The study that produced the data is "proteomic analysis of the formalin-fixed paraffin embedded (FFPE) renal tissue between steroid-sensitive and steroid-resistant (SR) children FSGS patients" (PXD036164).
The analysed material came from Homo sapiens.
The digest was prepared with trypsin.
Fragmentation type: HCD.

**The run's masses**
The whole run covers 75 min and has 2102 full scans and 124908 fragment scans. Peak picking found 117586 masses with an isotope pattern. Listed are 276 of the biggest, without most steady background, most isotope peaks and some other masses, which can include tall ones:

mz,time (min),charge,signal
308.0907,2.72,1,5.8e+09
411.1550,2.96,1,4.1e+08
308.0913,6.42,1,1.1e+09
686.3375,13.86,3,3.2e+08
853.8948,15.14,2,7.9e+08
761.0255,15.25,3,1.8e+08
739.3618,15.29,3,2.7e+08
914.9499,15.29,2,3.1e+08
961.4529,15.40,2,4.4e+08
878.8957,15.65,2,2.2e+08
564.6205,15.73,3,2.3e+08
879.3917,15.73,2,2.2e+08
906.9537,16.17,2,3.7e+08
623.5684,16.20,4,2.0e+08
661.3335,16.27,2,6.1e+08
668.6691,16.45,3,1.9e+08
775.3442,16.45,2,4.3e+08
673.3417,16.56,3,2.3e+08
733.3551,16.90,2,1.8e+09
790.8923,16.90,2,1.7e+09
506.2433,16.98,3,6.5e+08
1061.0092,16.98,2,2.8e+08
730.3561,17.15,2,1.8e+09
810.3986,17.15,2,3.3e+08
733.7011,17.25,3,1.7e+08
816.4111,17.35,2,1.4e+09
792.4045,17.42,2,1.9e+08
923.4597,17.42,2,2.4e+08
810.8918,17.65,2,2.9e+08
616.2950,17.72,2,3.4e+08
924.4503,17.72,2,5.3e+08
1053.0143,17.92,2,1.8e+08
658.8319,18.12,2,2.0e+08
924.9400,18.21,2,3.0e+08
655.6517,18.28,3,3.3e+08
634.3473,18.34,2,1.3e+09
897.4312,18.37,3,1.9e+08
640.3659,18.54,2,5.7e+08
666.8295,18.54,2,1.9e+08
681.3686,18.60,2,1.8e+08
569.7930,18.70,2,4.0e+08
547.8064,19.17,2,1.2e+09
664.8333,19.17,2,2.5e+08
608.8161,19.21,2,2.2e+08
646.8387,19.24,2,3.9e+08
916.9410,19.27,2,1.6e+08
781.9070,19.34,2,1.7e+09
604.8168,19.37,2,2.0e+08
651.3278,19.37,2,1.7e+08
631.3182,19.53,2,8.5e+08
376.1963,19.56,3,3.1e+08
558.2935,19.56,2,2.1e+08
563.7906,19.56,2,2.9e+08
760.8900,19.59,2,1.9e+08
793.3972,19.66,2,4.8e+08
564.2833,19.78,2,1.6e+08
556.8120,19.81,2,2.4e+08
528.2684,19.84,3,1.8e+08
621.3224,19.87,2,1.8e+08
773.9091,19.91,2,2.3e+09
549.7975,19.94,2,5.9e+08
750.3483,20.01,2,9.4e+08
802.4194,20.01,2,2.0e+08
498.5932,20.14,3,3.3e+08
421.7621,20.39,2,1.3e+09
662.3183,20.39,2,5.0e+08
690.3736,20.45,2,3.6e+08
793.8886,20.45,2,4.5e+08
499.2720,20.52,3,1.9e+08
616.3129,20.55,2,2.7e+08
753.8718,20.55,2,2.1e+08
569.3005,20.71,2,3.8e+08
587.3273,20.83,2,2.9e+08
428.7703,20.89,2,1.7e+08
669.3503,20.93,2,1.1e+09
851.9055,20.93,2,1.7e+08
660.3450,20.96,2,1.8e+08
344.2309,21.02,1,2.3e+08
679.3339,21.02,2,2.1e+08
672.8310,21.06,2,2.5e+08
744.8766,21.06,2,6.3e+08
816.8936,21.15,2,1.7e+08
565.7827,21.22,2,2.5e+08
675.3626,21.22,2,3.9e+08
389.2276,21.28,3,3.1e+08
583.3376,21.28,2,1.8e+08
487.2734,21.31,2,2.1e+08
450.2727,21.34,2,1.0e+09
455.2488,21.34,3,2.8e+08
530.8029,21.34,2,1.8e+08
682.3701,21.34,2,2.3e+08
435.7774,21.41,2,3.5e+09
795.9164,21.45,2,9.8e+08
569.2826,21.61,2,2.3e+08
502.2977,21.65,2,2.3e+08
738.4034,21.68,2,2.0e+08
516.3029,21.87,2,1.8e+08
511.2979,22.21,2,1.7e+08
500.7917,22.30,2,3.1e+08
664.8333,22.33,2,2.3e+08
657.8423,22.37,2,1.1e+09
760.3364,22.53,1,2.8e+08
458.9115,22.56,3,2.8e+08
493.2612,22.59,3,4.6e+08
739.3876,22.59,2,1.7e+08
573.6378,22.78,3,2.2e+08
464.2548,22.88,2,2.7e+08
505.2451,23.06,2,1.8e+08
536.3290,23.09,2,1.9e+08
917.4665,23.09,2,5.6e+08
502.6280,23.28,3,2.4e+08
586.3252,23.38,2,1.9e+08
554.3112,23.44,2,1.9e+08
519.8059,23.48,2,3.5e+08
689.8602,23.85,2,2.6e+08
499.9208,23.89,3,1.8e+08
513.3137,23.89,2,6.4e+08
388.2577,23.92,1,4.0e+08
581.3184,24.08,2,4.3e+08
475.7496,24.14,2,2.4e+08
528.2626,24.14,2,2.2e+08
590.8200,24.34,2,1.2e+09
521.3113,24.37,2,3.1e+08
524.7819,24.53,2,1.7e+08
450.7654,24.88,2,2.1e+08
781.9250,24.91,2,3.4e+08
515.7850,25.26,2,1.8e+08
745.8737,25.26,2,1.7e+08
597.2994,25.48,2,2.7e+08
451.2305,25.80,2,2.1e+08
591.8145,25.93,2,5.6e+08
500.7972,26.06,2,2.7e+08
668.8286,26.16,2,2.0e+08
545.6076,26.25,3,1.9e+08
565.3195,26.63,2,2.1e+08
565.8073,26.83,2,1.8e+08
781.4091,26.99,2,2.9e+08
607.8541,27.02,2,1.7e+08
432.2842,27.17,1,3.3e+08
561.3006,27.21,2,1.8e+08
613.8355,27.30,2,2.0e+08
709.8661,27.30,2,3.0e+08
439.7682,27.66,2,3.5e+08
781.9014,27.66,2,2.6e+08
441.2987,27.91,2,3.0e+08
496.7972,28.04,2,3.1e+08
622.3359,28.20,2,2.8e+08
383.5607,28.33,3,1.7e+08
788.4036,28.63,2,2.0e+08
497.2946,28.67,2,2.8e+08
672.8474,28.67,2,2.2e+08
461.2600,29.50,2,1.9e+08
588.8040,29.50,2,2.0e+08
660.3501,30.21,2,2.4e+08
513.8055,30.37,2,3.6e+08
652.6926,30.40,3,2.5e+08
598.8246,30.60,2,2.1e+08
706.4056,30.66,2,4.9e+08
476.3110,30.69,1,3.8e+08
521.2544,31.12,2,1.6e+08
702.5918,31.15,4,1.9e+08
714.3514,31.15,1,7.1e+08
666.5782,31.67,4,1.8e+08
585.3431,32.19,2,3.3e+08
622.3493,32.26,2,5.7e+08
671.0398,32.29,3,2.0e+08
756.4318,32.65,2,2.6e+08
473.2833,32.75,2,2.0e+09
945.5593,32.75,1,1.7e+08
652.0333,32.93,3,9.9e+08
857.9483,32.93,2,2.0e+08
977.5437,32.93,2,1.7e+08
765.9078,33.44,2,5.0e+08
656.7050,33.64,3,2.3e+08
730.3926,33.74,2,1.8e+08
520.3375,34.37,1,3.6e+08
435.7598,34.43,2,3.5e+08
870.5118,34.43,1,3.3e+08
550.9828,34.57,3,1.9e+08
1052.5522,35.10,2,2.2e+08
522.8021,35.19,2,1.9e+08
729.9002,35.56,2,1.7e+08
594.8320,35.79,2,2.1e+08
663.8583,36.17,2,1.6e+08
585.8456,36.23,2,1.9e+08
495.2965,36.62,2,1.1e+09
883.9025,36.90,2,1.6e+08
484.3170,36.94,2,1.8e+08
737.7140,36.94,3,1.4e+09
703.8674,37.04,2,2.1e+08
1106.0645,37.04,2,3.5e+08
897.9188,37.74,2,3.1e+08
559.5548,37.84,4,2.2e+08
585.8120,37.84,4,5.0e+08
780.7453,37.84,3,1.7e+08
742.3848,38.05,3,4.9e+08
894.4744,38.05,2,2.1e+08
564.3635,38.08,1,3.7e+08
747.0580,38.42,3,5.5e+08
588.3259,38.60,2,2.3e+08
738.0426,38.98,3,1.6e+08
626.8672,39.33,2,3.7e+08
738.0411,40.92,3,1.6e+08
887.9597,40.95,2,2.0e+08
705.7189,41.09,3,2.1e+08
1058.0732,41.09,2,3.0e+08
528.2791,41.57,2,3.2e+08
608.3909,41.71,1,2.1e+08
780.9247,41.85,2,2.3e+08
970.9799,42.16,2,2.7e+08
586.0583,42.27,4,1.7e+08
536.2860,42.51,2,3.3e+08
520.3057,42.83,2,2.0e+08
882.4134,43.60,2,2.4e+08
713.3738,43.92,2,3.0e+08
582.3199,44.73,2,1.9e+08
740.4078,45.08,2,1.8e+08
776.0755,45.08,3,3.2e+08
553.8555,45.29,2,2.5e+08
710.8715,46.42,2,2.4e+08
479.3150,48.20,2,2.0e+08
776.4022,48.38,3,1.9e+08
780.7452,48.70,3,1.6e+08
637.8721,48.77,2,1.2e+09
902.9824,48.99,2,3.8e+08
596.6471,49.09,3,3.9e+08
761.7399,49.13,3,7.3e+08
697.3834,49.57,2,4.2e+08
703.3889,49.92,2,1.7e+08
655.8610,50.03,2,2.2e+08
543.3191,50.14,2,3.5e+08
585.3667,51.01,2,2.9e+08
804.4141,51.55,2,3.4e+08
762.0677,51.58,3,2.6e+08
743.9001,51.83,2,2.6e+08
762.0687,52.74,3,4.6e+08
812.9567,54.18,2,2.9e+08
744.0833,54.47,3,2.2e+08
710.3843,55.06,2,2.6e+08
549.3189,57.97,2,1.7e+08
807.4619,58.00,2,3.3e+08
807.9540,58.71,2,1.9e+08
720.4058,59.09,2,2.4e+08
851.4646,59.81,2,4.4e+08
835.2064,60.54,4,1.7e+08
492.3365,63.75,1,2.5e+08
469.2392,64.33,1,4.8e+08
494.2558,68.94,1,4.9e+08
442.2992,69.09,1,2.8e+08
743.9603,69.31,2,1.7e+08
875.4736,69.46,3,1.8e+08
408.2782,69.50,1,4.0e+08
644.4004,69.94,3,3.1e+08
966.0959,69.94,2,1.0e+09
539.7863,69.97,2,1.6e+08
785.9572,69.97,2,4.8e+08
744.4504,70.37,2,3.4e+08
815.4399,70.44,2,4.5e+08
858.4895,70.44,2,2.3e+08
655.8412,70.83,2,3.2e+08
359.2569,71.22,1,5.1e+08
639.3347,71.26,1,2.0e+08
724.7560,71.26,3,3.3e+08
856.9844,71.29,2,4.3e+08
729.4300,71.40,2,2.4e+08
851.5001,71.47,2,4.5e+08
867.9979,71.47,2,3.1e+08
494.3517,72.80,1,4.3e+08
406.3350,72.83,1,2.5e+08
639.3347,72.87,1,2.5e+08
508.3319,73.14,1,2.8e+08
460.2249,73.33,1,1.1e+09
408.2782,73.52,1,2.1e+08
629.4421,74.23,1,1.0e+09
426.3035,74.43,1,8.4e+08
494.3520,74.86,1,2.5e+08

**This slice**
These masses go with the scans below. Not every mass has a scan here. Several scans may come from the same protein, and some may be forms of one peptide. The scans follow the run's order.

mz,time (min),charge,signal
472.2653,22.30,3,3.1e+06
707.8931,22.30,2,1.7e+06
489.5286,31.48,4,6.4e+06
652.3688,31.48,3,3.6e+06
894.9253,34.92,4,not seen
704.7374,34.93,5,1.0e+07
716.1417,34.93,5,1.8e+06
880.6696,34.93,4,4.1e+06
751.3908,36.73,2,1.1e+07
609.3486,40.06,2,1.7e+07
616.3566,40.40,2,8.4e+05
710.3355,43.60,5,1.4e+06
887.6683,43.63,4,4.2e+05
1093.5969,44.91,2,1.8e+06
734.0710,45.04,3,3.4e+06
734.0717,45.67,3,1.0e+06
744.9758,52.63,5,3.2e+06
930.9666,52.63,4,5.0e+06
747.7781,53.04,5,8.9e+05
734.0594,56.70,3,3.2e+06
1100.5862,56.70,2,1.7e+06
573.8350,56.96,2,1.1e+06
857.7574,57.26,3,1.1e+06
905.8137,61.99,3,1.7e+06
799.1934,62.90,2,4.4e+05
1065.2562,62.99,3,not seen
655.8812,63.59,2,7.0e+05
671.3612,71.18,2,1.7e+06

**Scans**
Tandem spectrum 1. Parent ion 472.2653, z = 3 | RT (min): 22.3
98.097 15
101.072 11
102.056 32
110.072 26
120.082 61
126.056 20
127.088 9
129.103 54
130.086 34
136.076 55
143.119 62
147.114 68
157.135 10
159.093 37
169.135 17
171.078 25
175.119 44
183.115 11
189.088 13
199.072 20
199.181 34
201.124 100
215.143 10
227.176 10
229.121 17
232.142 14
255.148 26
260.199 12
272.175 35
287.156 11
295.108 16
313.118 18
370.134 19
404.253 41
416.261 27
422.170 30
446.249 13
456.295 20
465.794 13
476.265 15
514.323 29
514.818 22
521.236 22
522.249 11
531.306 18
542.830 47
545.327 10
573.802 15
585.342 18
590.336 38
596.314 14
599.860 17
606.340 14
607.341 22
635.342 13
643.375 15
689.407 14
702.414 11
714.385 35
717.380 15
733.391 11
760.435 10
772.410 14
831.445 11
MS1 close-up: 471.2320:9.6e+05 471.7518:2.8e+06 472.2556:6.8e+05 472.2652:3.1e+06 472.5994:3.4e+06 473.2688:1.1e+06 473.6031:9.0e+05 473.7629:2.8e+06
Candidates:
1. ESNGPVK(me)VWGSIK (confidence 90%)
Source protein: Superoxide dismutase [Cu-Zn] (SOD1, P00441)
Fragment annotation: y1 at 147.114 | y2 at 260.199 | y4 at 404.253 | y5 at 590.336 | y6 at 689.407 | y7^2 at 416.261 | y8^2 at 465.794 | y9^2 at 514.323 | y10^2 at 542.830 | y11^2 at 599.860 | y12^2 at 643.375 | y1-H2O at 129.103 | y1-NH3 at 130.086 | y5-NH3^2 at 287.156 | b2-H2O at 199.072 | b3-H2O at 313.118 | b4-H2O at 370.134 | a1 at 102.056 | a2 at 189.088 | imm W at 159.093

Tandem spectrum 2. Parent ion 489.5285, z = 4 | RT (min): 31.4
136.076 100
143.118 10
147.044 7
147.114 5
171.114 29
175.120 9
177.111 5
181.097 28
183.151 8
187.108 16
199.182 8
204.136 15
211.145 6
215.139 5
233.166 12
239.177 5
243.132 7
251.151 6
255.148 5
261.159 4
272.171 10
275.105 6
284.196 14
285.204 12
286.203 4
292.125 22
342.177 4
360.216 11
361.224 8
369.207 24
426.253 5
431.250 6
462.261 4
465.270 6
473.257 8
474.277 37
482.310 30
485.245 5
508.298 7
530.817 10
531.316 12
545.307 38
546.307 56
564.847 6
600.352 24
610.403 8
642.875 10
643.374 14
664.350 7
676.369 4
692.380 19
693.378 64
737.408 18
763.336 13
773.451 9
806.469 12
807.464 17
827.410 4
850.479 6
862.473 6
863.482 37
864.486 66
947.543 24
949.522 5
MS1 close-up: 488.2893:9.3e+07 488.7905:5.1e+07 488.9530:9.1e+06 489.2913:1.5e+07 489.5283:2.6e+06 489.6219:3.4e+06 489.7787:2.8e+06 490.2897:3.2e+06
Candidates:
1. VLHGEQYLELYKPLPR (confidence 99%)
Source protein: Peroxisomal multifunctional enzyme type 2 (HSD17B4, P51659)
Fragment annotation: y1 at 175.120 | y2 at 272.171 | y4 at 482.310 | y5 at 610.403 | y5^3 at 204.136 | y6 at 773.451 | y8^2 at 508.298 | y9^2 at 564.847 | y10^3 at 431.250 | b6 at 664.350 | b7 at 827.410 | y2-NH3 at 255.148 | imm Y at 136.076

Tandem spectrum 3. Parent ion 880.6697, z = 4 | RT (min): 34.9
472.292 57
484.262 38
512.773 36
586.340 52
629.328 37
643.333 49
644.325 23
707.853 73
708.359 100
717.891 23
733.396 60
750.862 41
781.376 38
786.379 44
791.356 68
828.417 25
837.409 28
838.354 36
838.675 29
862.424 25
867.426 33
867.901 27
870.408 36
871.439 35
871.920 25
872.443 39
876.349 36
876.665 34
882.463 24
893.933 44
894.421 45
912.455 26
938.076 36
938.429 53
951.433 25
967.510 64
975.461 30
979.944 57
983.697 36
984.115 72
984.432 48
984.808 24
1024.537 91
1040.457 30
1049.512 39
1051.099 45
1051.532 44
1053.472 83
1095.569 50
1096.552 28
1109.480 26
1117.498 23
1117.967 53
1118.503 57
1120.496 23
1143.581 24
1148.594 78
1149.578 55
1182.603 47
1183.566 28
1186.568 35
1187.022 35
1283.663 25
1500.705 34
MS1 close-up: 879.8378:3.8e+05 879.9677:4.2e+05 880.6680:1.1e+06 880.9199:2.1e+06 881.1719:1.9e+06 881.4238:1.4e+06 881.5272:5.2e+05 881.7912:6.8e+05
Candidates:
1. GLTEGLHGFHVHEFGDNTAGC(cam)TSAGPHFNPLSR (confidence 99%)
Source protein: Superoxide dismutase [Cu-Zn] (SOD1, P00441)
Fragment annotation: y4 at 472.292 | y5 at 586.340 | y6 at 733.396 | y8 at 967.510 | y8^2 at 484.262 | y9 at 1024.537 | y9^2 at 512.773 | y10 at 1095.569 | y11 at 1182.603 | y12 at 1283.663 | y14 at 1500.705 | y14^2 at 750.862 | y15^2 at 786.379 | y17^2 at 893.933 | y18^2 at 951.433 | y19^2 at 979.944 | y20^2 at 1053.472 | y22^3 at 791.356 | y26^3 at 938.076 | b7 at 708.359 | b9 at 912.455 | b10 at 1049.512 | b11 at 1148.594 | b12^2 at 643.333 | b13^2 at 707.853 | b14^2 at 781.376 | y21-NH3^2 at 1109.480

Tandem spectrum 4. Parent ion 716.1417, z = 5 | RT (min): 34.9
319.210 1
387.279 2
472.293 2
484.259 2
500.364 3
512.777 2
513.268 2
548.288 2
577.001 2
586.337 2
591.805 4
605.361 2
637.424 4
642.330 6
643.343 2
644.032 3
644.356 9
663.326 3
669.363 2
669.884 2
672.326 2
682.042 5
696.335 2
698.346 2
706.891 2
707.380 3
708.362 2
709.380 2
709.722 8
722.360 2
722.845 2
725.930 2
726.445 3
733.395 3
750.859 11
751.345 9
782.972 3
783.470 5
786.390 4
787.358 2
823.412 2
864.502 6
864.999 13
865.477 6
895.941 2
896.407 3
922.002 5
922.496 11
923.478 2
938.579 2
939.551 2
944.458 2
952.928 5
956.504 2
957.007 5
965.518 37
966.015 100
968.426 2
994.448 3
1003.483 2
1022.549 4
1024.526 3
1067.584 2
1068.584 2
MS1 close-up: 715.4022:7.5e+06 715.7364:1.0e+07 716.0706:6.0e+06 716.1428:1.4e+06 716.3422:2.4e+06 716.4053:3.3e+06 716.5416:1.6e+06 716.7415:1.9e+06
Candidates:
1. GLTEGLHGFH(cam)VHEFGDNTAGC(cam)TSAGPHFNPLSR (confidence 15%)
2. GLTEGLHGFHVH(cam)EFGDNTAGC(cam)TSAGPHFNPLSR (confidence 15%)
3. GLTEGLH(cam)GFHVHEFGDNTAGC(cam)TSAGPHFNPLSR (confidence 5%)
The peaks do not settle the modification site.
Source protein: Superoxide dismutase [Cu-Zn] (SOD1, P00441), if the peptide is right
Fragment annotation (first sequence): y4 at 472.293 | y5 at 586.337 | y6 at 733.395 | y8^2 at 484.259 | y9 at 1024.526 | y9^2 at 512.777 | y10^2 at 548.288 | y11^2 at 591.805 | y12^2 at 642.330 | y14^2 at 750.859 | b7 at 708.362 | b17^2 at 952.928 | b18-H2O^2 at 994.448

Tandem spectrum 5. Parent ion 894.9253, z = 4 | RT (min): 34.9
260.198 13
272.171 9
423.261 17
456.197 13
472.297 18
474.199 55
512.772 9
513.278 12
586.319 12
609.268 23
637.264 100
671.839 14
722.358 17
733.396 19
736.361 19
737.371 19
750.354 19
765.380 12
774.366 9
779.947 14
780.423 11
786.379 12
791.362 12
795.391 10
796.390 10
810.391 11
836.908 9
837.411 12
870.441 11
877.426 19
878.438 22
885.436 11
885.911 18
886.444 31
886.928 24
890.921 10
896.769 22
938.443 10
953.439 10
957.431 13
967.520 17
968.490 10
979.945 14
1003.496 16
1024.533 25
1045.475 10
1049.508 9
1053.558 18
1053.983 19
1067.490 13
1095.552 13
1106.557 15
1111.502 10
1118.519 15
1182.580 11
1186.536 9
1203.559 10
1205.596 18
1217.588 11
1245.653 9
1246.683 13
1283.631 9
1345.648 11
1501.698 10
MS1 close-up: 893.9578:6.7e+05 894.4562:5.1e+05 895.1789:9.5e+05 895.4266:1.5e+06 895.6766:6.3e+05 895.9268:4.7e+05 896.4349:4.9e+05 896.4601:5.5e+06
Candidates:
1. GLTEGLH(cam)GFHVHEFGDNTAGC(cam)TSAGPHFNPLSR (confidence 25%)
2. (cam)-GLTEGLHGFHVHEFGDNTAGC(cam)TSAGPHFNPLSR (confidence 20%)
3. GLTEGLHGFH(cam)VHEFGDNTAGC(cam)TSAGPHFNPLSR (confidence 15%)
4. GLTEGLHGFHVH(cam)EFGDNTAGC(cam)TSAGPHFNPLSR (confidence 5%)
The peaks do not settle the modification site.
Source protein: Superoxide dismutase [Cu-Zn] (SOD1, P00441), if the peptide is right
Fragment annotation (first sequence): y4 at 472.297 | y5 at 586.319 | y6 at 733.396 | y7 at 870.441 | y8 at 967.520 | y9 at 1024.533 | y9^2 at 512.772 | y10 at 1095.552 | y11 at 1182.580 | y12 at 1283.631 | y13^2 at 722.358 | y15^2 at 786.379 | y16^2 at 836.908 | y19^2 at 979.945 | y22^2 at 1186.536 | y22^3 at 791.362 | b7 at 765.380 | b10 at 1106.557 | b11 at 1205.596 | b12^2 at 671.839 | b13^2 at 736.361 | b20^2 at 1067.490 | b16-H2O^2 at 886.928 | y16^2 iso1 at 837.411

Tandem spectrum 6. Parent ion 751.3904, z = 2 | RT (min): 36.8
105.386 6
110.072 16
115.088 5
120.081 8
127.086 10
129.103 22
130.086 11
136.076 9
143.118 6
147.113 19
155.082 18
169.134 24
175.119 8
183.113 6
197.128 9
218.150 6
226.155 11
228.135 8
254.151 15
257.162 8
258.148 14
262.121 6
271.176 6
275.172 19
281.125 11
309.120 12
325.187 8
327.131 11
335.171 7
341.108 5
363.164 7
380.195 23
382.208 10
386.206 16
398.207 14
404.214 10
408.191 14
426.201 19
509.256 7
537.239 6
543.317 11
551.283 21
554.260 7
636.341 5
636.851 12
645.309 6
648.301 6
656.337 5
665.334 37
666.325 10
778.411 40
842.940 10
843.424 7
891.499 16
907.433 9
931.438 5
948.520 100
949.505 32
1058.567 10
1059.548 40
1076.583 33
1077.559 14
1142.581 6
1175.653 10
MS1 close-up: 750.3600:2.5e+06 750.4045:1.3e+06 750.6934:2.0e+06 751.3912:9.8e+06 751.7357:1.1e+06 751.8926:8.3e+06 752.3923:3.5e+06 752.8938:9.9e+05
Candidates:
1. GDGPVQGIINFEQK (confidence 99%)
Source protein: Superoxide dismutase [Cu-Zn] (SOD1, P00441)
Fragment annotation: y1 at 147.113 | y2 at 275.172 | y3 at 404.214 | y4 at 551.283 | y5 at 665.334 | y6 at 778.411 | y7 at 891.499 | y8 at 948.520 | y9 at 1076.583 | y10 at 1175.653 | y11^2 at 636.851 | b4 at 327.131 | b5 at 426.201 | b6 at 554.260 | y1-H2O at 129.103 | y1-NH3 at 130.086 | y2-H2O at 257.162 | y2-NH3 at 258.148 | y3-H2O at 386.206 | y5-NH3 at 648.301 | y9-H2O at 1058.567 | y9-NH3 at 1059.548 | b4-H2O at 309.120 | b5-H2O at 408.191 | b6-NH3 at 537.239 | a5 at 398.207 | internal-GP-CO at 127.086 | internal-GP at 155.082 | internal-PV-CO at 169.134 | internal-PV at 197.128 | internal-VQ at 228.135 | internal-GPV at 254.151 | internal-NF at 262.121 | internal-PVQ at 325.187 | internal-GPVQ at 382.208 | imm F at 120.081

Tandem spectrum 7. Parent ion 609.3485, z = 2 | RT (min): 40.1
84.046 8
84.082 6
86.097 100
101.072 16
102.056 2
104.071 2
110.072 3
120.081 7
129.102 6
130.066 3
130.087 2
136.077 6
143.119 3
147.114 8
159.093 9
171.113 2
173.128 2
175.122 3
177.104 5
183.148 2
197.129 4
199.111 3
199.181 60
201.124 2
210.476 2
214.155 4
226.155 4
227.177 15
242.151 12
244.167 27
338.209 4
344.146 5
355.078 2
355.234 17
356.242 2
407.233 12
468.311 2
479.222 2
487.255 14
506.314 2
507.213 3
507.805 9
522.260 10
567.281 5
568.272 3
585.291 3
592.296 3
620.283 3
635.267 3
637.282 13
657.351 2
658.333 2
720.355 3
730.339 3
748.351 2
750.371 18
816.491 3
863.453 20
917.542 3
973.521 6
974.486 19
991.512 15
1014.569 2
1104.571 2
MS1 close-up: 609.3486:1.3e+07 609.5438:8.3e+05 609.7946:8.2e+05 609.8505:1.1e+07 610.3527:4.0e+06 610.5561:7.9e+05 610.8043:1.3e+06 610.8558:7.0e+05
Candidates:
1. IIQLLDDYPK (confidence 99%)
Source protein: Large ribosomal subunit protein uL10 (RPLP0, P05388) (or a close relative)
Fragment annotation: y1 at 147.114 | y2 at 244.167 | y3 at 407.233 | y4 at 522.260 | y5 at 637.282 | y6 at 750.371 | y7 at 863.453 | y8 at 991.512 | b2 at 227.177 | b3 at 355.234 | b4 at 468.311 | y1-H2O at 129.102 | y1-NH3 at 130.087 | y2-H2O at 226.155 | y8-NH3 at 974.486 | y8-H2O^2 at 487.255 | b3-NH3 at 338.209 | a2 at 199.181 | internal-IQ-CO at 214.155 | internal-IQ at 242.151 | internal-LDD at 344.146 | internal-LDDY at 507.213 | imm Q-NH3 at 84.046 | imm K-NH3 at 84.082 | imm L/I at 86.097 | imm Q at 101.072 | imm Y at 136.077

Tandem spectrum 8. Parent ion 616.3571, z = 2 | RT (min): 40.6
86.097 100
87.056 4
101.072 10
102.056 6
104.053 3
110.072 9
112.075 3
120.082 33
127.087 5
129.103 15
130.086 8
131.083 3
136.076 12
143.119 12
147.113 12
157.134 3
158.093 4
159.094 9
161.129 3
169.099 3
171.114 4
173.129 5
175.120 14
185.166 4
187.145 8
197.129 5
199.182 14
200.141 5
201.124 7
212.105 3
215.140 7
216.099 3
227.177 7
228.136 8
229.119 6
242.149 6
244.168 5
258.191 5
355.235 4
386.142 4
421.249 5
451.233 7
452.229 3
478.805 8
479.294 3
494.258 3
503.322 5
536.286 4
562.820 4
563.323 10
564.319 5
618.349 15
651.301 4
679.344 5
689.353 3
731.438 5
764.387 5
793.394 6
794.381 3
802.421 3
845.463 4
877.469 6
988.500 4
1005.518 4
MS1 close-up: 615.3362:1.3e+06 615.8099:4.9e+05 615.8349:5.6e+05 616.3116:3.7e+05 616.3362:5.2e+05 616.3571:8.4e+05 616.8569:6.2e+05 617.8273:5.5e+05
Candidates: unassigned

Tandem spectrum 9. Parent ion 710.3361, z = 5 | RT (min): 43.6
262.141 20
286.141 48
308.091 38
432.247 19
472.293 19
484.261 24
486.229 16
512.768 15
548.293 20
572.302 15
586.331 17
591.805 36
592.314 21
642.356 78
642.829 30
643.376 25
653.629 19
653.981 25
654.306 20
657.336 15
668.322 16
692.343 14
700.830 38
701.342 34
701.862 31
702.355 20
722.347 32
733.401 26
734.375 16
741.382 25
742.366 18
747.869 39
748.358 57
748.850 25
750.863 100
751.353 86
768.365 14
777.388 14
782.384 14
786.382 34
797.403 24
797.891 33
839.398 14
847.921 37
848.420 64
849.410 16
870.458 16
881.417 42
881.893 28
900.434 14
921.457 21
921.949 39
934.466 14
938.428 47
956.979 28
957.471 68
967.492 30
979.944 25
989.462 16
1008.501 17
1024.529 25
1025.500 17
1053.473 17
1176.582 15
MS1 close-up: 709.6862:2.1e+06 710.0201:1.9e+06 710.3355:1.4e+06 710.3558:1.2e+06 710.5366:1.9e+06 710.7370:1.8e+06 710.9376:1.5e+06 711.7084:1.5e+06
Against scan 3, this peptide measures about 27.99 Da heavier. Recurring here: scan 3's y8, y8^2, y9, y9^2, y14^2, y15^2, y19^2 and y20^2. Shifted by that mass, divided by the ion's charge: that scan's b11 to 1176.582, b12^2 to 657.336.
Candidates:
1. (fo)-GLTEGLHGFHVHEFGDNTAGC(cam)TSAGPHFNPLSR (confidence 75%)
Source protein: Superoxide dismutase [Cu-Zn] (SOD1, P00441), if the peptide is right
Fragment annotation: y4 at 472.293 | y5 at 586.331 | y6 at 733.401 | y7 at 870.458 | y8 at 967.492 | y8^2 at 484.261 | y9 at 1024.529 | y9^2 at 512.768 | y10^2 at 548.293 | y11^2 at 591.805 | y13^2 at 722.347 | y14^2 at 750.863 | y15^2 at 786.382 | y19^2 at 979.944 | y19^3 at 653.629 | y20^2 at 1053.473 | b5 at 486.229 | b11 at 1176.582 | b12^2 at 657.336 | b16^2 at 881.417 | b17^2 at 938.428

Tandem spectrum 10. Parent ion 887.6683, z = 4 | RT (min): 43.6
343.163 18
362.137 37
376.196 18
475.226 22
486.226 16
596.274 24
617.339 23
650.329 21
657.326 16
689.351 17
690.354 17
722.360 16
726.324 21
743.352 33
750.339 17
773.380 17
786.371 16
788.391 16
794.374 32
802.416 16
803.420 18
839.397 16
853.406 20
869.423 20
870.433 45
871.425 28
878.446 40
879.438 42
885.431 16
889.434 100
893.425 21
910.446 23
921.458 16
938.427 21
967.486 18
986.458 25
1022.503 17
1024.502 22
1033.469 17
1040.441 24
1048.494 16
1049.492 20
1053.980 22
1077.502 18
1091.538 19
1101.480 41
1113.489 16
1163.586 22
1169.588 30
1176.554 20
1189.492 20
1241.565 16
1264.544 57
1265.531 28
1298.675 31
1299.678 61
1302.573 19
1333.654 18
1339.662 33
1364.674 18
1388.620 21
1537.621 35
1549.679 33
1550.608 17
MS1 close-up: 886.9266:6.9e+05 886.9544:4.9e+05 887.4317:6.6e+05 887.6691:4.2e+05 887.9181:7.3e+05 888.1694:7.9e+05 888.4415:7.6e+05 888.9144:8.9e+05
Candidates: no confident match

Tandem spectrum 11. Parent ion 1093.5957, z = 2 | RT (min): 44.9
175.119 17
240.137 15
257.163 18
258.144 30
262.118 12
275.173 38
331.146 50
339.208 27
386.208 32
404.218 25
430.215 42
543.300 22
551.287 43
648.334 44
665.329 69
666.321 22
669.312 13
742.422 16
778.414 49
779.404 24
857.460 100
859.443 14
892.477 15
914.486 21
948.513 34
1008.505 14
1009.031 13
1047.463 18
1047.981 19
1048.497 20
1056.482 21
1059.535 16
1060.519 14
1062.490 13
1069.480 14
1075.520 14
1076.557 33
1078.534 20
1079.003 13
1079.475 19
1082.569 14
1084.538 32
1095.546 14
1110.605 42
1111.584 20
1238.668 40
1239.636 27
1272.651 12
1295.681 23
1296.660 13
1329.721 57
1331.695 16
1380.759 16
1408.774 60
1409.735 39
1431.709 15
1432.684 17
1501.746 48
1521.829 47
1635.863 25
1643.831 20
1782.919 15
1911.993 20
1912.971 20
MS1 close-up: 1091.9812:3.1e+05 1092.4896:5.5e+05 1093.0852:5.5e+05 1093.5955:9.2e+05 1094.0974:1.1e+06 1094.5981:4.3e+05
Relative to scan 6, this peptide measures about 684.41 Da heavier. Shared peaks include that scan's y2, y3, y4, y5, y6 and y8. Shifted by that mass: that scan's b5 to 1110.605 (b11 here), b6 to 1238.668 (b12 here).
Candidates:
1. AVC(cam)VLK(me)GDGPVQGIINFEQK (confidence 80%)
2. AVC(cam)VLKGD(me)GPVQGIINFEQK (confidence 5%)
The peaks do not settle the modification site.
Source protein: Superoxide dismutase [Cu-Zn] (SOD1, P00441)
Fragment annotation (first sequence): y2 at 275.173 | y3 at 404.218 | y4 at 551.287 | y5 at 665.329 | y6 at 778.414 | y8 at 948.513 | y12 at 1329.721 | y14 at 1501.746 | b3 at 331.146 | b4 at 430.215 | b5 at 543.300 | b7 at 742.422 | b8 at 857.460 | b9 at 914.486 | b11 at 1110.605 | b12 at 1238.668 | b13 at 1295.681 | b13^2 at 648.334 | b14 at 1408.774 | b15 at 1521.829 | b18 at 1911.993 | y2-H2O at 257.163 | y2-NH3 at 258.144 | y3-H2O at 386.208 | y9-NH3 at 1059.535 | internal-NF at 262.118

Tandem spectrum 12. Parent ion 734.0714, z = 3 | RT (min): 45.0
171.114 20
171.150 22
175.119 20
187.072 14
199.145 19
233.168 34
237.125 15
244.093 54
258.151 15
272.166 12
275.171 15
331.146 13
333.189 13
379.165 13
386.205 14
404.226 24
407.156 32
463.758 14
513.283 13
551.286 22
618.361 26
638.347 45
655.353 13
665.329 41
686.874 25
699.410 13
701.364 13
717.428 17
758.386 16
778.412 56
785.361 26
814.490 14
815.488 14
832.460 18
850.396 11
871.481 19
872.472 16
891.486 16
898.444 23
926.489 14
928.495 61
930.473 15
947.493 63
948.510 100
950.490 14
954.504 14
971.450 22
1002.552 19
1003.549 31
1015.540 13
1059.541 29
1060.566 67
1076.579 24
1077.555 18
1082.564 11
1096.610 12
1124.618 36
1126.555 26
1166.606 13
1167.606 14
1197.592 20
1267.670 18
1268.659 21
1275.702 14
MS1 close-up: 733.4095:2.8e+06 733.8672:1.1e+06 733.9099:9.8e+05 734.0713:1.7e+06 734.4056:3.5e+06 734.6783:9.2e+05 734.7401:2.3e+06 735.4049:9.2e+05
Candidates: no peptide assigned

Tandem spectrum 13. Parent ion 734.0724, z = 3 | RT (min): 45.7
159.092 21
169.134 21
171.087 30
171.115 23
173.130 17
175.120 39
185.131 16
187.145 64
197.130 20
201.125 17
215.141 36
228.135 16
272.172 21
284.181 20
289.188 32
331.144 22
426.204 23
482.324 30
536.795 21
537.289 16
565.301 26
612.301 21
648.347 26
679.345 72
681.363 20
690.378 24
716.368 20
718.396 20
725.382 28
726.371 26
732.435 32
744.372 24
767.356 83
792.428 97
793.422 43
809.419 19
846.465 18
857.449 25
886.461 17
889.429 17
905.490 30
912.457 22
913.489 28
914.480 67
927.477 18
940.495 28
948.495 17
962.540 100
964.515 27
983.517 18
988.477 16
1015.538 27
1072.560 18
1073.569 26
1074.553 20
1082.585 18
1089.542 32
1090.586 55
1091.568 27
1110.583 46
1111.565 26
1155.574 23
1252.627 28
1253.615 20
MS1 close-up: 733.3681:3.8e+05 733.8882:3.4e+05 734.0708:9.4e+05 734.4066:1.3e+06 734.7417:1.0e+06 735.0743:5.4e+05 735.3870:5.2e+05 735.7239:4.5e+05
Candidates:
1. AVC(cam)VLK(me)GDGPVQGIINFEQK(me) (confidence 60%)
2. AVC(cam)VLKGD(me)GPVQGIINFEQK(me) (confidence 20%)
3. AVC(cam)VLK(me)GDGPVQGIINFE(me)QK (confidence 5%)
The peaks do not settle the modification site.
Source protein: Superoxide dismutase [Cu-Zn] (SOD1, P00441)
Fragment annotation (first sequence): y2 at 289.188 | y4 at 565.301 | y5 at 679.345 | y6 at 792.428 | y8 at 962.540 | y9 at 1090.586 | y18^2 at 1015.538 | b2 at 171.115 | b3 at 331.144 | b8 at 857.449 | b9 at 914.480 | b11 at 1110.583 | b13^2 at 648.347 | y9-H2O at 1072.560 | y9-NH3 at 1073.569 | y9-H2O^2 at 536.795 | y9-NH3^2 at 537.289

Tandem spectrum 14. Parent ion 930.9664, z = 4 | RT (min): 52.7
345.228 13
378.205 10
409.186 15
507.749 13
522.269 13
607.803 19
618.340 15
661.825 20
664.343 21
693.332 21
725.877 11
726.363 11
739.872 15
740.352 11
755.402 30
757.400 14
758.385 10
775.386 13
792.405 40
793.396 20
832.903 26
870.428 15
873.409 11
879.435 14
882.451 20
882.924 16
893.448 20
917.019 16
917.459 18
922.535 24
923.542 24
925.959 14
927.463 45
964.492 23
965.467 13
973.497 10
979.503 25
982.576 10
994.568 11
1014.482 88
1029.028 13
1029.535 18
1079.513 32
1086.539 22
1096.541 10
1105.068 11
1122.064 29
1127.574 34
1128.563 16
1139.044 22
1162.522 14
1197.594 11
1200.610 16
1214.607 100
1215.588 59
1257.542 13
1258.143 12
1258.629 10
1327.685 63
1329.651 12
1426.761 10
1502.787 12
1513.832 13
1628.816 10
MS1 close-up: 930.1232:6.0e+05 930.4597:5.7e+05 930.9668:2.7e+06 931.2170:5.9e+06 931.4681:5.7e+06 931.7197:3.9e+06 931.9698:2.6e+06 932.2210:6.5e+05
Candidates:
1. HVGDLGNVTADKDGVADVSIEDSVISLSGDHC(cam)IIGR (confidence 99%)
Source protein: Superoxide dismutase [Cu-Zn] (SOD1, P00441)
Fragment annotation: y3 at 345.228 | y5 at 618.340 | y6 at 755.402 | y6^2 at 378.205 | y7 at 870.428 | y8 at 927.463 | y9 at 1014.482 | y9^2 at 507.749 | y10 at 1127.574 | y11 at 1214.607 | y11^2 at 607.803 | y12 at 1327.685 | y12^2 at 664.343 | y13 at 1426.761 | y14^2 at 757.400 | y15 at 1628.816 | y16^2 at 879.435 | y18^2 at 979.503 | y19^2 at 1029.028 | y20^2 at 1086.539 | y21^2 at 1122.064 | b4 at 409.186 | b5 at 522.269 | b7 at 693.332 | b8 at 792.405 | b9 at 893.448 | b10 at 964.492 | b11 at 1079.513 | b13^2 at 661.825 | b15^2 at 739.872 | b16^2 at 775.386 | b17^2 at 832.903 | b18^2 at 882.451 | b19^2 at 925.959 | b24^2 at 1197.594 | b19-NH3^2 at 917.459 | b20-H2O^2 at 973.497 | b23-H2O^2 at 1139.044 | y19^2 iso1 at 1029.535

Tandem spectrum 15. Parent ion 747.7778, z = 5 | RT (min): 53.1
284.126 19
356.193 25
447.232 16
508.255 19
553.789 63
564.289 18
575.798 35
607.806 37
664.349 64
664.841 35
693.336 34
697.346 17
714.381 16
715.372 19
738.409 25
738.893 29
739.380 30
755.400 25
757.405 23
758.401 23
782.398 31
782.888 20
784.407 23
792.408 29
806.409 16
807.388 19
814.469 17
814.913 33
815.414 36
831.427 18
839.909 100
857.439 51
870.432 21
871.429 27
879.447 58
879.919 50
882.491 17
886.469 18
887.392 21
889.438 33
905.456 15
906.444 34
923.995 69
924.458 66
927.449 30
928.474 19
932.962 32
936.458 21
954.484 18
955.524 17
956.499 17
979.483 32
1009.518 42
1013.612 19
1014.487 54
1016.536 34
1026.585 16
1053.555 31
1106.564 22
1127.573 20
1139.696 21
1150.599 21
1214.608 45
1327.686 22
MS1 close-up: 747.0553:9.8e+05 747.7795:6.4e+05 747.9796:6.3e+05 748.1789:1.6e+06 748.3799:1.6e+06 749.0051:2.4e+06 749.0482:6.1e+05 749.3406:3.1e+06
Candidates: unknown

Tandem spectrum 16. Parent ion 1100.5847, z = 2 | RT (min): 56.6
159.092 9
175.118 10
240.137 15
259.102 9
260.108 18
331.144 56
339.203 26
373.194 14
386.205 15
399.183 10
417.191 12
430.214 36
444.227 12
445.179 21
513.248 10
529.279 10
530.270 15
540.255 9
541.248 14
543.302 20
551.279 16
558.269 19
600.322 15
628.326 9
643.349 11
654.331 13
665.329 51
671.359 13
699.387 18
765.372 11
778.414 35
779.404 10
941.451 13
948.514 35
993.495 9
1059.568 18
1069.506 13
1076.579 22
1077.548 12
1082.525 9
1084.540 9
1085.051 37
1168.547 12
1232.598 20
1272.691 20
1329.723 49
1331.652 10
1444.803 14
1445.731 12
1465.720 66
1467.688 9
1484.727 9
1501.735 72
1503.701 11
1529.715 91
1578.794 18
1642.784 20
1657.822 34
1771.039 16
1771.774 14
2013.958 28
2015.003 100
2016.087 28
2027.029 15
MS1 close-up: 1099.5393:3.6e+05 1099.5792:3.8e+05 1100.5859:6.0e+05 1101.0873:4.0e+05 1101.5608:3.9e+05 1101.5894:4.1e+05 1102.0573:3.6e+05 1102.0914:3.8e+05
Relative to scan 6, the neutral mass is about 698.39 Da heavier. The peaks in common include that scan's y4, y5, y6, y8 and y9.
Candidates:
1. AVC(cam)VLK(fo)GDGPVQGIINFEQK (confidence 90%)
Source protein: Superoxide dismutase [Cu-Zn] (SOD1, P00441)
Fragment annotation: y4 at 551.279 | y5 at 665.329 | y6 at 778.414 | y8 at 948.514 | y9 at 1076.579 | y11 at 1272.691 | y12 at 1329.723 | y14 at 1501.735 | y15 at 1657.822 | b3 at 331.144 | b4 at 430.214 | b5 at 543.302 | b6 at 699.387 | b10^2 at 513.248 | y3-H2O at 386.205 | y11-NH3^2 at 628.326 | y14-NH3 at 1484.727 | internal-C(cam)VL at 373.194 | internal-C(cam)VLK(fo) at 529.279

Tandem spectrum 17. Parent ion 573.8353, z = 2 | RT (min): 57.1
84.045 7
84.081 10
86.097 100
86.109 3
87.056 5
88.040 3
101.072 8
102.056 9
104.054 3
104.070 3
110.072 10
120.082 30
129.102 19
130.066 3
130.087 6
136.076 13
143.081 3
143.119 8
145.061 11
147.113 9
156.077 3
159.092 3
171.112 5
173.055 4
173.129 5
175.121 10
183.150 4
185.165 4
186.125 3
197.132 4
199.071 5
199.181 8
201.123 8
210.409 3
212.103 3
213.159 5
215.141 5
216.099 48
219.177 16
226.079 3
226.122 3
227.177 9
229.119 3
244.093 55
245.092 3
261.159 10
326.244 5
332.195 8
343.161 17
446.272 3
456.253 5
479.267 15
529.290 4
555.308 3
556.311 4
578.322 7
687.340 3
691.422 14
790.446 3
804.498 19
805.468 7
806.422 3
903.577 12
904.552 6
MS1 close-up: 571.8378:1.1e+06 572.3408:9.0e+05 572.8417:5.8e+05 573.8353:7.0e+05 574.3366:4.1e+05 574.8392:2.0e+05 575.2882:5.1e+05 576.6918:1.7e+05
Candidates:
1. (cam)-DAVLLVFANK (confidence 75%)
2. D(cam)AVLLVFANK (confidence 10%)
The peaks do not settle the modification site.
Source protein: ADP-ribosylation factor 1 (ARF1, P84077) (or a close relative)
Fragment annotation (first sequence): y1 at 147.113 | y2 at 261.159 | y3 at 332.195 | y4 at 479.267 | y5 at 578.322 | y6 at 691.422 | y7 at 804.498 | y8 at 903.577 | b1 at 173.055 | b2 at 244.093 | b3 at 343.161 | b4 at 456.253 | y1-H2O at 129.102 | y1-NH3 at 130.087 | b2-H2O at 226.079 | a1 at 145.061 | a2 at 216.099 | internal-AV-CO at 143.119 | internal-AV at 171.112 | internal-VL-CO at 185.165 | internal-LL-CO at 199.181 | internal-VL at 213.159 | internal-LL at 227.177 | internal-VLL at 326.244 | imm K-NH3 at 84.081 | imm L/I at 86.097 | imm N at 87.056 | imm D at 88.040 | imm F at 120.082

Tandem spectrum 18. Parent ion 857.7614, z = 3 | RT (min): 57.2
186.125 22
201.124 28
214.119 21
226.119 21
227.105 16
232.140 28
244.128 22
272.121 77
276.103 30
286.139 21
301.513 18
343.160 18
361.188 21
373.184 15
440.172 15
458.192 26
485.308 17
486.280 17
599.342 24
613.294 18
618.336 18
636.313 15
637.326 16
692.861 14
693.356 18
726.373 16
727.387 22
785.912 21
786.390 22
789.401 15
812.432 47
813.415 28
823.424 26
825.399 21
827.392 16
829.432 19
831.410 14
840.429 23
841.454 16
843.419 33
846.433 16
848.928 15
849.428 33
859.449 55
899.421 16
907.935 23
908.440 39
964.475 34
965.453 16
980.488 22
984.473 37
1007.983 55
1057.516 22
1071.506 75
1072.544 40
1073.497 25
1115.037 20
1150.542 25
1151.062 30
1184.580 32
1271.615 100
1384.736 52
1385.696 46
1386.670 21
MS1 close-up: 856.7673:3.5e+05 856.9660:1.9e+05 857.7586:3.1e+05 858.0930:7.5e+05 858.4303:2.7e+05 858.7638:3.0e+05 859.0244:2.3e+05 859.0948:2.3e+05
Candidates:
1. DGVADVSIEDSVISLSGDH(cam)C(cam)IIGR (confidence 80%)
2. DGVADVSIEDSVISLSGD(cam)HC(cam)IIGR (confidence 5%)
The peaks do not settle the modification site.
Source protein: Superoxide dismutase [Cu-Zn] (SOD1, P00441)
Fragment annotation (first sequence): y2 at 232.140 | y5 at 618.336 | y6 at 812.432 | y8 at 984.473 | y9 at 1071.506 | y10 at 1184.580 | y11 at 1271.615 | y11^2 at 636.313 | y12^2 at 692.861 | y14^2 at 785.912 | y15^2 at 843.419 | y16^2 at 907.935 | y17^2 at 964.475 | y18^2 at 1007.983 | y19^2 at 1057.516 | y20^2 at 1115.037 | y21^2 at 1150.542 | b3 at 272.121 | b4 at 343.160 | b5 at 458.192 | y16-NH3^2 at 899.421 | b5-H2O at 440.172 | a3 at 244.128 | internal-SI at 201.124 | internal-VAD at 286.139 | y12^2 iso1 at 693.356 | y16^2 iso1 at 908.440

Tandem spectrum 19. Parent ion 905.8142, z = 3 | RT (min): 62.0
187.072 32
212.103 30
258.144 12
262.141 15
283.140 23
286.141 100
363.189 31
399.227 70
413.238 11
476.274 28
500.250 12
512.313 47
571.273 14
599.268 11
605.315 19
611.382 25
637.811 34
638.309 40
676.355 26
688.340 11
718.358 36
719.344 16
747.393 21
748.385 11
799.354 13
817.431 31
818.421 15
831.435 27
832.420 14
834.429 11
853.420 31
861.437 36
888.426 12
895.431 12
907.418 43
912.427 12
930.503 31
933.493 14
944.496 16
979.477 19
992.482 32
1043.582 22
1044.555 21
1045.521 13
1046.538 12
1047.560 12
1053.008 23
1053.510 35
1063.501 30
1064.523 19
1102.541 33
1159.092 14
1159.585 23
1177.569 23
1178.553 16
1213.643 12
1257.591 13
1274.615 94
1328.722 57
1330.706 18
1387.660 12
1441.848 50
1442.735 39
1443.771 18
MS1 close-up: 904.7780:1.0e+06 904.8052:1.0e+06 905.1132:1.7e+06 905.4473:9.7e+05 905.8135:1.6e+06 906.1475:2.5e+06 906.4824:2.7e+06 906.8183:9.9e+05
Candidates:
1. DAVLLVFANK(me)QDLPNAMNAAEITDK (confidence 65%)
2. DAVLLVFANKQD(me)LPNAMNAAEITDK (confidence 20%)
The peaks do not settle the modification site.
Source protein: ADP-ribosylation factor 1 (ARF1, P84077) (or a close relative)
Fragment annotation (first sequence): y2 at 262.141 | y3 at 363.189 | y4 at 476.274 | y5 at 605.315 | y6 at 676.355 | y7 at 747.393 | y8 at 861.437 | y9 at 992.482 | y10 at 1063.501 | y11 at 1177.569 | y12 at 1274.615 | y12^2 at 637.811 | y18^2 at 979.477 | y19^2 at 1053.008 | y20^2 at 1102.541 | y21^2 at 1159.092 | b2 at 187.072 | b3 at 286.141 | b4 at 399.227 | b5 at 512.313 | b6 at 611.382 | b12 at 1328.722 | y10-H2O at 1045.521 | y12-NH3 at 1257.591 | b20-NH3^2 at 1047.560 | a3 at 258.144 | internal-PN at 212.103 | internal-PNA at 283.140 | internal-NK(me)QD at 500.250 | internal-PNAMNA at 599.268 | y12^2 iso1 at 638.309 | y19^2 iso1 at 1053.510 | y21^2 iso1 at 1159.585

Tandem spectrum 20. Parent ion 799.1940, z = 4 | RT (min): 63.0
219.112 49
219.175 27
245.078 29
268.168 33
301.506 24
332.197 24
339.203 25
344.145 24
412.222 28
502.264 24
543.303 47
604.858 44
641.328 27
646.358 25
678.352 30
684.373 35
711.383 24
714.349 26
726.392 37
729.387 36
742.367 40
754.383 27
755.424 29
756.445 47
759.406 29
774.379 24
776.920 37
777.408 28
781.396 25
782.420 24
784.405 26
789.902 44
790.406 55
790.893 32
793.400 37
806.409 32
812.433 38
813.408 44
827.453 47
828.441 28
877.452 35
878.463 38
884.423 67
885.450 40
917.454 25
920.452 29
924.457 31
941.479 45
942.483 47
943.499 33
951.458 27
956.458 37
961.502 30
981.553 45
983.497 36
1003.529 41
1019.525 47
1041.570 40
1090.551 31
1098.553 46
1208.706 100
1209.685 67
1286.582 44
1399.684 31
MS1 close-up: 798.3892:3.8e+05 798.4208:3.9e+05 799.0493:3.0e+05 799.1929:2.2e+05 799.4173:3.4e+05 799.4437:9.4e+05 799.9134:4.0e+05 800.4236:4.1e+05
Candidates:
1. AFLADPSAFVAAAPVAAATTAAPAAAAAPAK(me)VEAK (confidence 25%)
2. AFLADPSAFVAAAPVAAATTAAPAAAAAPAKVE(me)AK (confidence 10%)
The peaks do not settle the modification site.
Source protein: Large ribosomal subunit protein uL10 (RPLP0, P05388), if the peptide is right
Fragment annotation (first sequence): y13 at 1208.706 | y13^2 at 604.858 | y22^2 at 981.553 | y34^3 at 1041.570 | b2 at 219.112 | b3 at 332.197 | b9 at 920.452 | b10 at 1019.525 | b11 at 1090.551

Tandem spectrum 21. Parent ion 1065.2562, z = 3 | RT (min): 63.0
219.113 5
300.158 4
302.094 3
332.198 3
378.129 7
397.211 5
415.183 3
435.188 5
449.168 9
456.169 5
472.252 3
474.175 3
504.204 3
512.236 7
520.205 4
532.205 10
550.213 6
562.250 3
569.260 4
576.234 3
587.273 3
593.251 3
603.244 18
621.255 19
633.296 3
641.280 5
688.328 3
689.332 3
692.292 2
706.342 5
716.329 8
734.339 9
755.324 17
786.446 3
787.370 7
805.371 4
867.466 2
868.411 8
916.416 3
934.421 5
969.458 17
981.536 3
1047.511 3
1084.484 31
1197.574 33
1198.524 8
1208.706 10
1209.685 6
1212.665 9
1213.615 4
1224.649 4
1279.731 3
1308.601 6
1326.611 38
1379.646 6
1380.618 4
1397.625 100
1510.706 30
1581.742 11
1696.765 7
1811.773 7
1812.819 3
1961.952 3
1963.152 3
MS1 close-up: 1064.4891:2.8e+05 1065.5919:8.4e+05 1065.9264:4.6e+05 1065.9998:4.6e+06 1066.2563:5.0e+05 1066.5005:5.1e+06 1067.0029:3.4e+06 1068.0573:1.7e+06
Candidates:
1. AFLADPSAFVAAAPVAAATTAAPAAAAAPAK(me)VEAK (confidence 25%)
2. AFLADPSAFVAAAPVAAATTAAPAAAAAPAKVE(me)AK (confidence 10%)
The peaks do not settle the modification site.
Source protein: Large ribosomal subunit protein uL10 (RPLP0, P05388), if the peptide is right
Fragment annotation (first sequence): y13 at 1208.706 | y14 at 1279.731 | b2 at 219.113 | b3 at 332.198

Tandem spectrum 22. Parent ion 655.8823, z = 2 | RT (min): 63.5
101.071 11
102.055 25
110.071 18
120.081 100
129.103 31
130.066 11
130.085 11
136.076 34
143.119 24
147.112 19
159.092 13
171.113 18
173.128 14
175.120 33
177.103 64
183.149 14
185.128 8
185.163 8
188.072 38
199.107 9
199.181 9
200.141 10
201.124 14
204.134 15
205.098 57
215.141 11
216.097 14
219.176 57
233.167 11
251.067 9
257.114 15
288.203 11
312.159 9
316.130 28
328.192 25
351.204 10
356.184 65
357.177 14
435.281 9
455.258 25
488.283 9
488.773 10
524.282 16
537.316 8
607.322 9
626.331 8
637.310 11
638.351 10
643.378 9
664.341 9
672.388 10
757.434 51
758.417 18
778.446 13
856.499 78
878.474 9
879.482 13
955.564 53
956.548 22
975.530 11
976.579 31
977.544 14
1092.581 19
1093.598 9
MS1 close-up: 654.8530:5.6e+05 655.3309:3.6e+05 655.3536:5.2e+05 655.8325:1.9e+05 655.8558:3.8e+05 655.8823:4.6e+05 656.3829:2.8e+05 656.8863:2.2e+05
Candidates:
1. (fo)-IDVVVNNAGILR (confidence 85%)
Source protein: Peroxisomal multifunctional enzyme type 2 (HSD17B4, P51659)
Fragment annotation: y1 at 175.120 | y2 at 288.203 | y6 at 643.378 | y7 at 757.434 | y8 at 856.499 | y9 at 955.564 | b2 at 257.114 | b3 at 356.184 | b4 at 455.258 | a3 at 328.192

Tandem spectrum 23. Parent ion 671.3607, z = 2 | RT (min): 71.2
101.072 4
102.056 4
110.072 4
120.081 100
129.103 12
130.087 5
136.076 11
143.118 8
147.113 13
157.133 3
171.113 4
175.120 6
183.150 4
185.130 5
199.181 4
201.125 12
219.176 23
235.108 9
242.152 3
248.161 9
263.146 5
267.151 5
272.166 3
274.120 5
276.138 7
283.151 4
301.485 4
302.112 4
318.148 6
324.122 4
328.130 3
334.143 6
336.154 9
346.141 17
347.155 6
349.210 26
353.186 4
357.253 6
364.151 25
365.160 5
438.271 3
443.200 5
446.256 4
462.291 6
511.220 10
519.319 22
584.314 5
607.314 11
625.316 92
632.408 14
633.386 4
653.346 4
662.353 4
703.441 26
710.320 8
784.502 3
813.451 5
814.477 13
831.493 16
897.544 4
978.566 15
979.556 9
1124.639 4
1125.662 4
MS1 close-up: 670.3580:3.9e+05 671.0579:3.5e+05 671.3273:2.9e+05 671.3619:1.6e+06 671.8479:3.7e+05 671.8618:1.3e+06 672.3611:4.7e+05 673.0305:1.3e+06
Candidates:
1. (fo)-TSFFQALGITTK (confidence 90%)
Source protein: Large ribosomal subunit protein uL10 (RPLP0, P05388) (or a close relative)
Fragment annotation: y1 at 147.113 | y2 at 248.161 | y3 at 349.210 | y4 at 462.291 | y5 at 519.319 | y6 at 632.408 | y7 at 703.441 | y8 at 831.493 | y9 at 978.566 | b3 at 364.151 | b4 at 511.220 | b6 at 710.320 | y1-H2O at 129.103 | y1-NH3 at 130.087 | y8-NH3 at 814.477 | b3-H2O at 346.141 | a1 at 102.056 | a3 at 336.154 | precursor-H2O^2 at 662.353 | internal-LG-CO at 143.118 | internal-AL-CO at 157.133 | internal-LG at 171.113 | internal-AL at 185.130 | internal-SF at 235.108 | internal-ALG at 242.152 | internal-FQ at 276.138 | imm Q at 101.072 | imm F at 120.081

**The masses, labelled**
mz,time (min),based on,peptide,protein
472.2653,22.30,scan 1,ESNGPVK(me)VWGSIK,SOD1
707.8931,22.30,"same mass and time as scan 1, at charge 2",ESNGPVK(me)VWGSIK,SOD1
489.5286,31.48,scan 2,VLHGEQYLELYKPLPR,HSD17B4
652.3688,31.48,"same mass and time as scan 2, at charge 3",VLHGEQYLELYKPLPR,HSD17B4
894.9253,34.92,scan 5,GLTEGLH(cam)GFHVHEFGDNTAGC(cam)TSAGPHFNPLSR (only a guess),"SOD1, if the peptide is right"
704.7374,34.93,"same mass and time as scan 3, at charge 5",GLTEGLHGFHVHEFGDNTAGC(cam)TSAGPHFNPLSR,SOD1
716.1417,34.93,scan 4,GLTEGLHGFH(cam)VHEFGDNTAGC(cam)TSAGPHFNPLSR (only a guess),"SOD1, if the peptide is right"
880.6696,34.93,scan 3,GLTEGLHGFHVHEFGDNTAGC(cam)TSAGPHFNPLSR,SOD1
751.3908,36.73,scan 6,GDGPVQGIINFEQK,SOD1
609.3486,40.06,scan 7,IIQLLDDYPK,RPLP0 (or a close relative)
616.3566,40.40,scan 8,unassigned,-
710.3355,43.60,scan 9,(fo)-GLTEGLHGFHVHEFGDNTAGC(cam)TSAGPHFNPLSR (uncertain),"SOD1, if the peptide is right"
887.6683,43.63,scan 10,unassigned,-
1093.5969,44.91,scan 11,AVC(cam)VLK(me)GDGPVQGIINFEQK (site uncertain),SOD1
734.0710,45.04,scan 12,unassigned,-
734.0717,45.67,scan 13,AVC(cam)VLK(me)GDGPVQGIINFEQK(me) (site uncertain),SOD1
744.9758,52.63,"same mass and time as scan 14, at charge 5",HVGDLGNVTADKDGVADVSIEDSVISLSGDHC(cam)IIGR,SOD1
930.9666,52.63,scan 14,HVGDLGNVTADKDGVADVSIEDSVISLSGDHC(cam)IIGR,SOD1
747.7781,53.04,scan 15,unassigned,-
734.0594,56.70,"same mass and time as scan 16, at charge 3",AVC(cam)VLK(fo)GDGPVQGIINFEQK,SOD1
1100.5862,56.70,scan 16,AVC(cam)VLK(fo)GDGPVQGIINFEQK,SOD1
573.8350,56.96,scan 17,(cam)-DAVLLVFANK (site uncertain),ARF1 (or a close relative)
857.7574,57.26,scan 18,DGVADVSIEDSVISLSGDH(cam)C(cam)IIGR (site uncertain),SOD1
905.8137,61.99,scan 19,DAVLLVFANK(me)QDLPNAMNAAEITDK (site uncertain),ARF1 (or a close relative)
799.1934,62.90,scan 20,AFLADPSAFVAAAPVAAATTAAPAAAAAPAK(me)VEAK (only a guess),"RPLP0, if the peptide is right"
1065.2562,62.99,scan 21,AFLADPSAFVAAAPVAAATTAAPAAAAAPAK(me)VEAK (only a guess),"RPLP0, if the peptide is right"
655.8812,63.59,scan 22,(fo)-IDVVVNNAGILR,HSD17B4
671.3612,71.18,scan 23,(fo)-TSFFQALGITTK,RPLP0 (or a close relative)

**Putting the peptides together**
- Scans 1, 3, 6, 11, 13, 14, 16 and 18: 6 peptides of Superoxide dismutase [Cu-Zn] (SOD1, P00441). These scans cover residues 5-70 and 81-116 of its 154 residues. Scans 4, 5 and 9 may belong here too.
- Scans 2 and 22: 2 peptides of Peroxisomal multifunctional enzyme type 2 (HSD17B4, P51659). These scans cover residues 93-104 and 404-419 of its 736 residues.
- Scans 7 and 23: 2 peptides of Large ribosomal subunit protein uL10 (RPLP0, P05388). These scans cover residues 17-26 and 135-146 of its 317 residues. Each could also come from a close relative. Scans 20 and 21 may belong here too.
- Scans 17 and 19: 2 peptides of ADP-ribosylation factor 1 (ARF1, P84077). These scans cover residues 118-142 of its 181 residues. Each could also come from a close relative.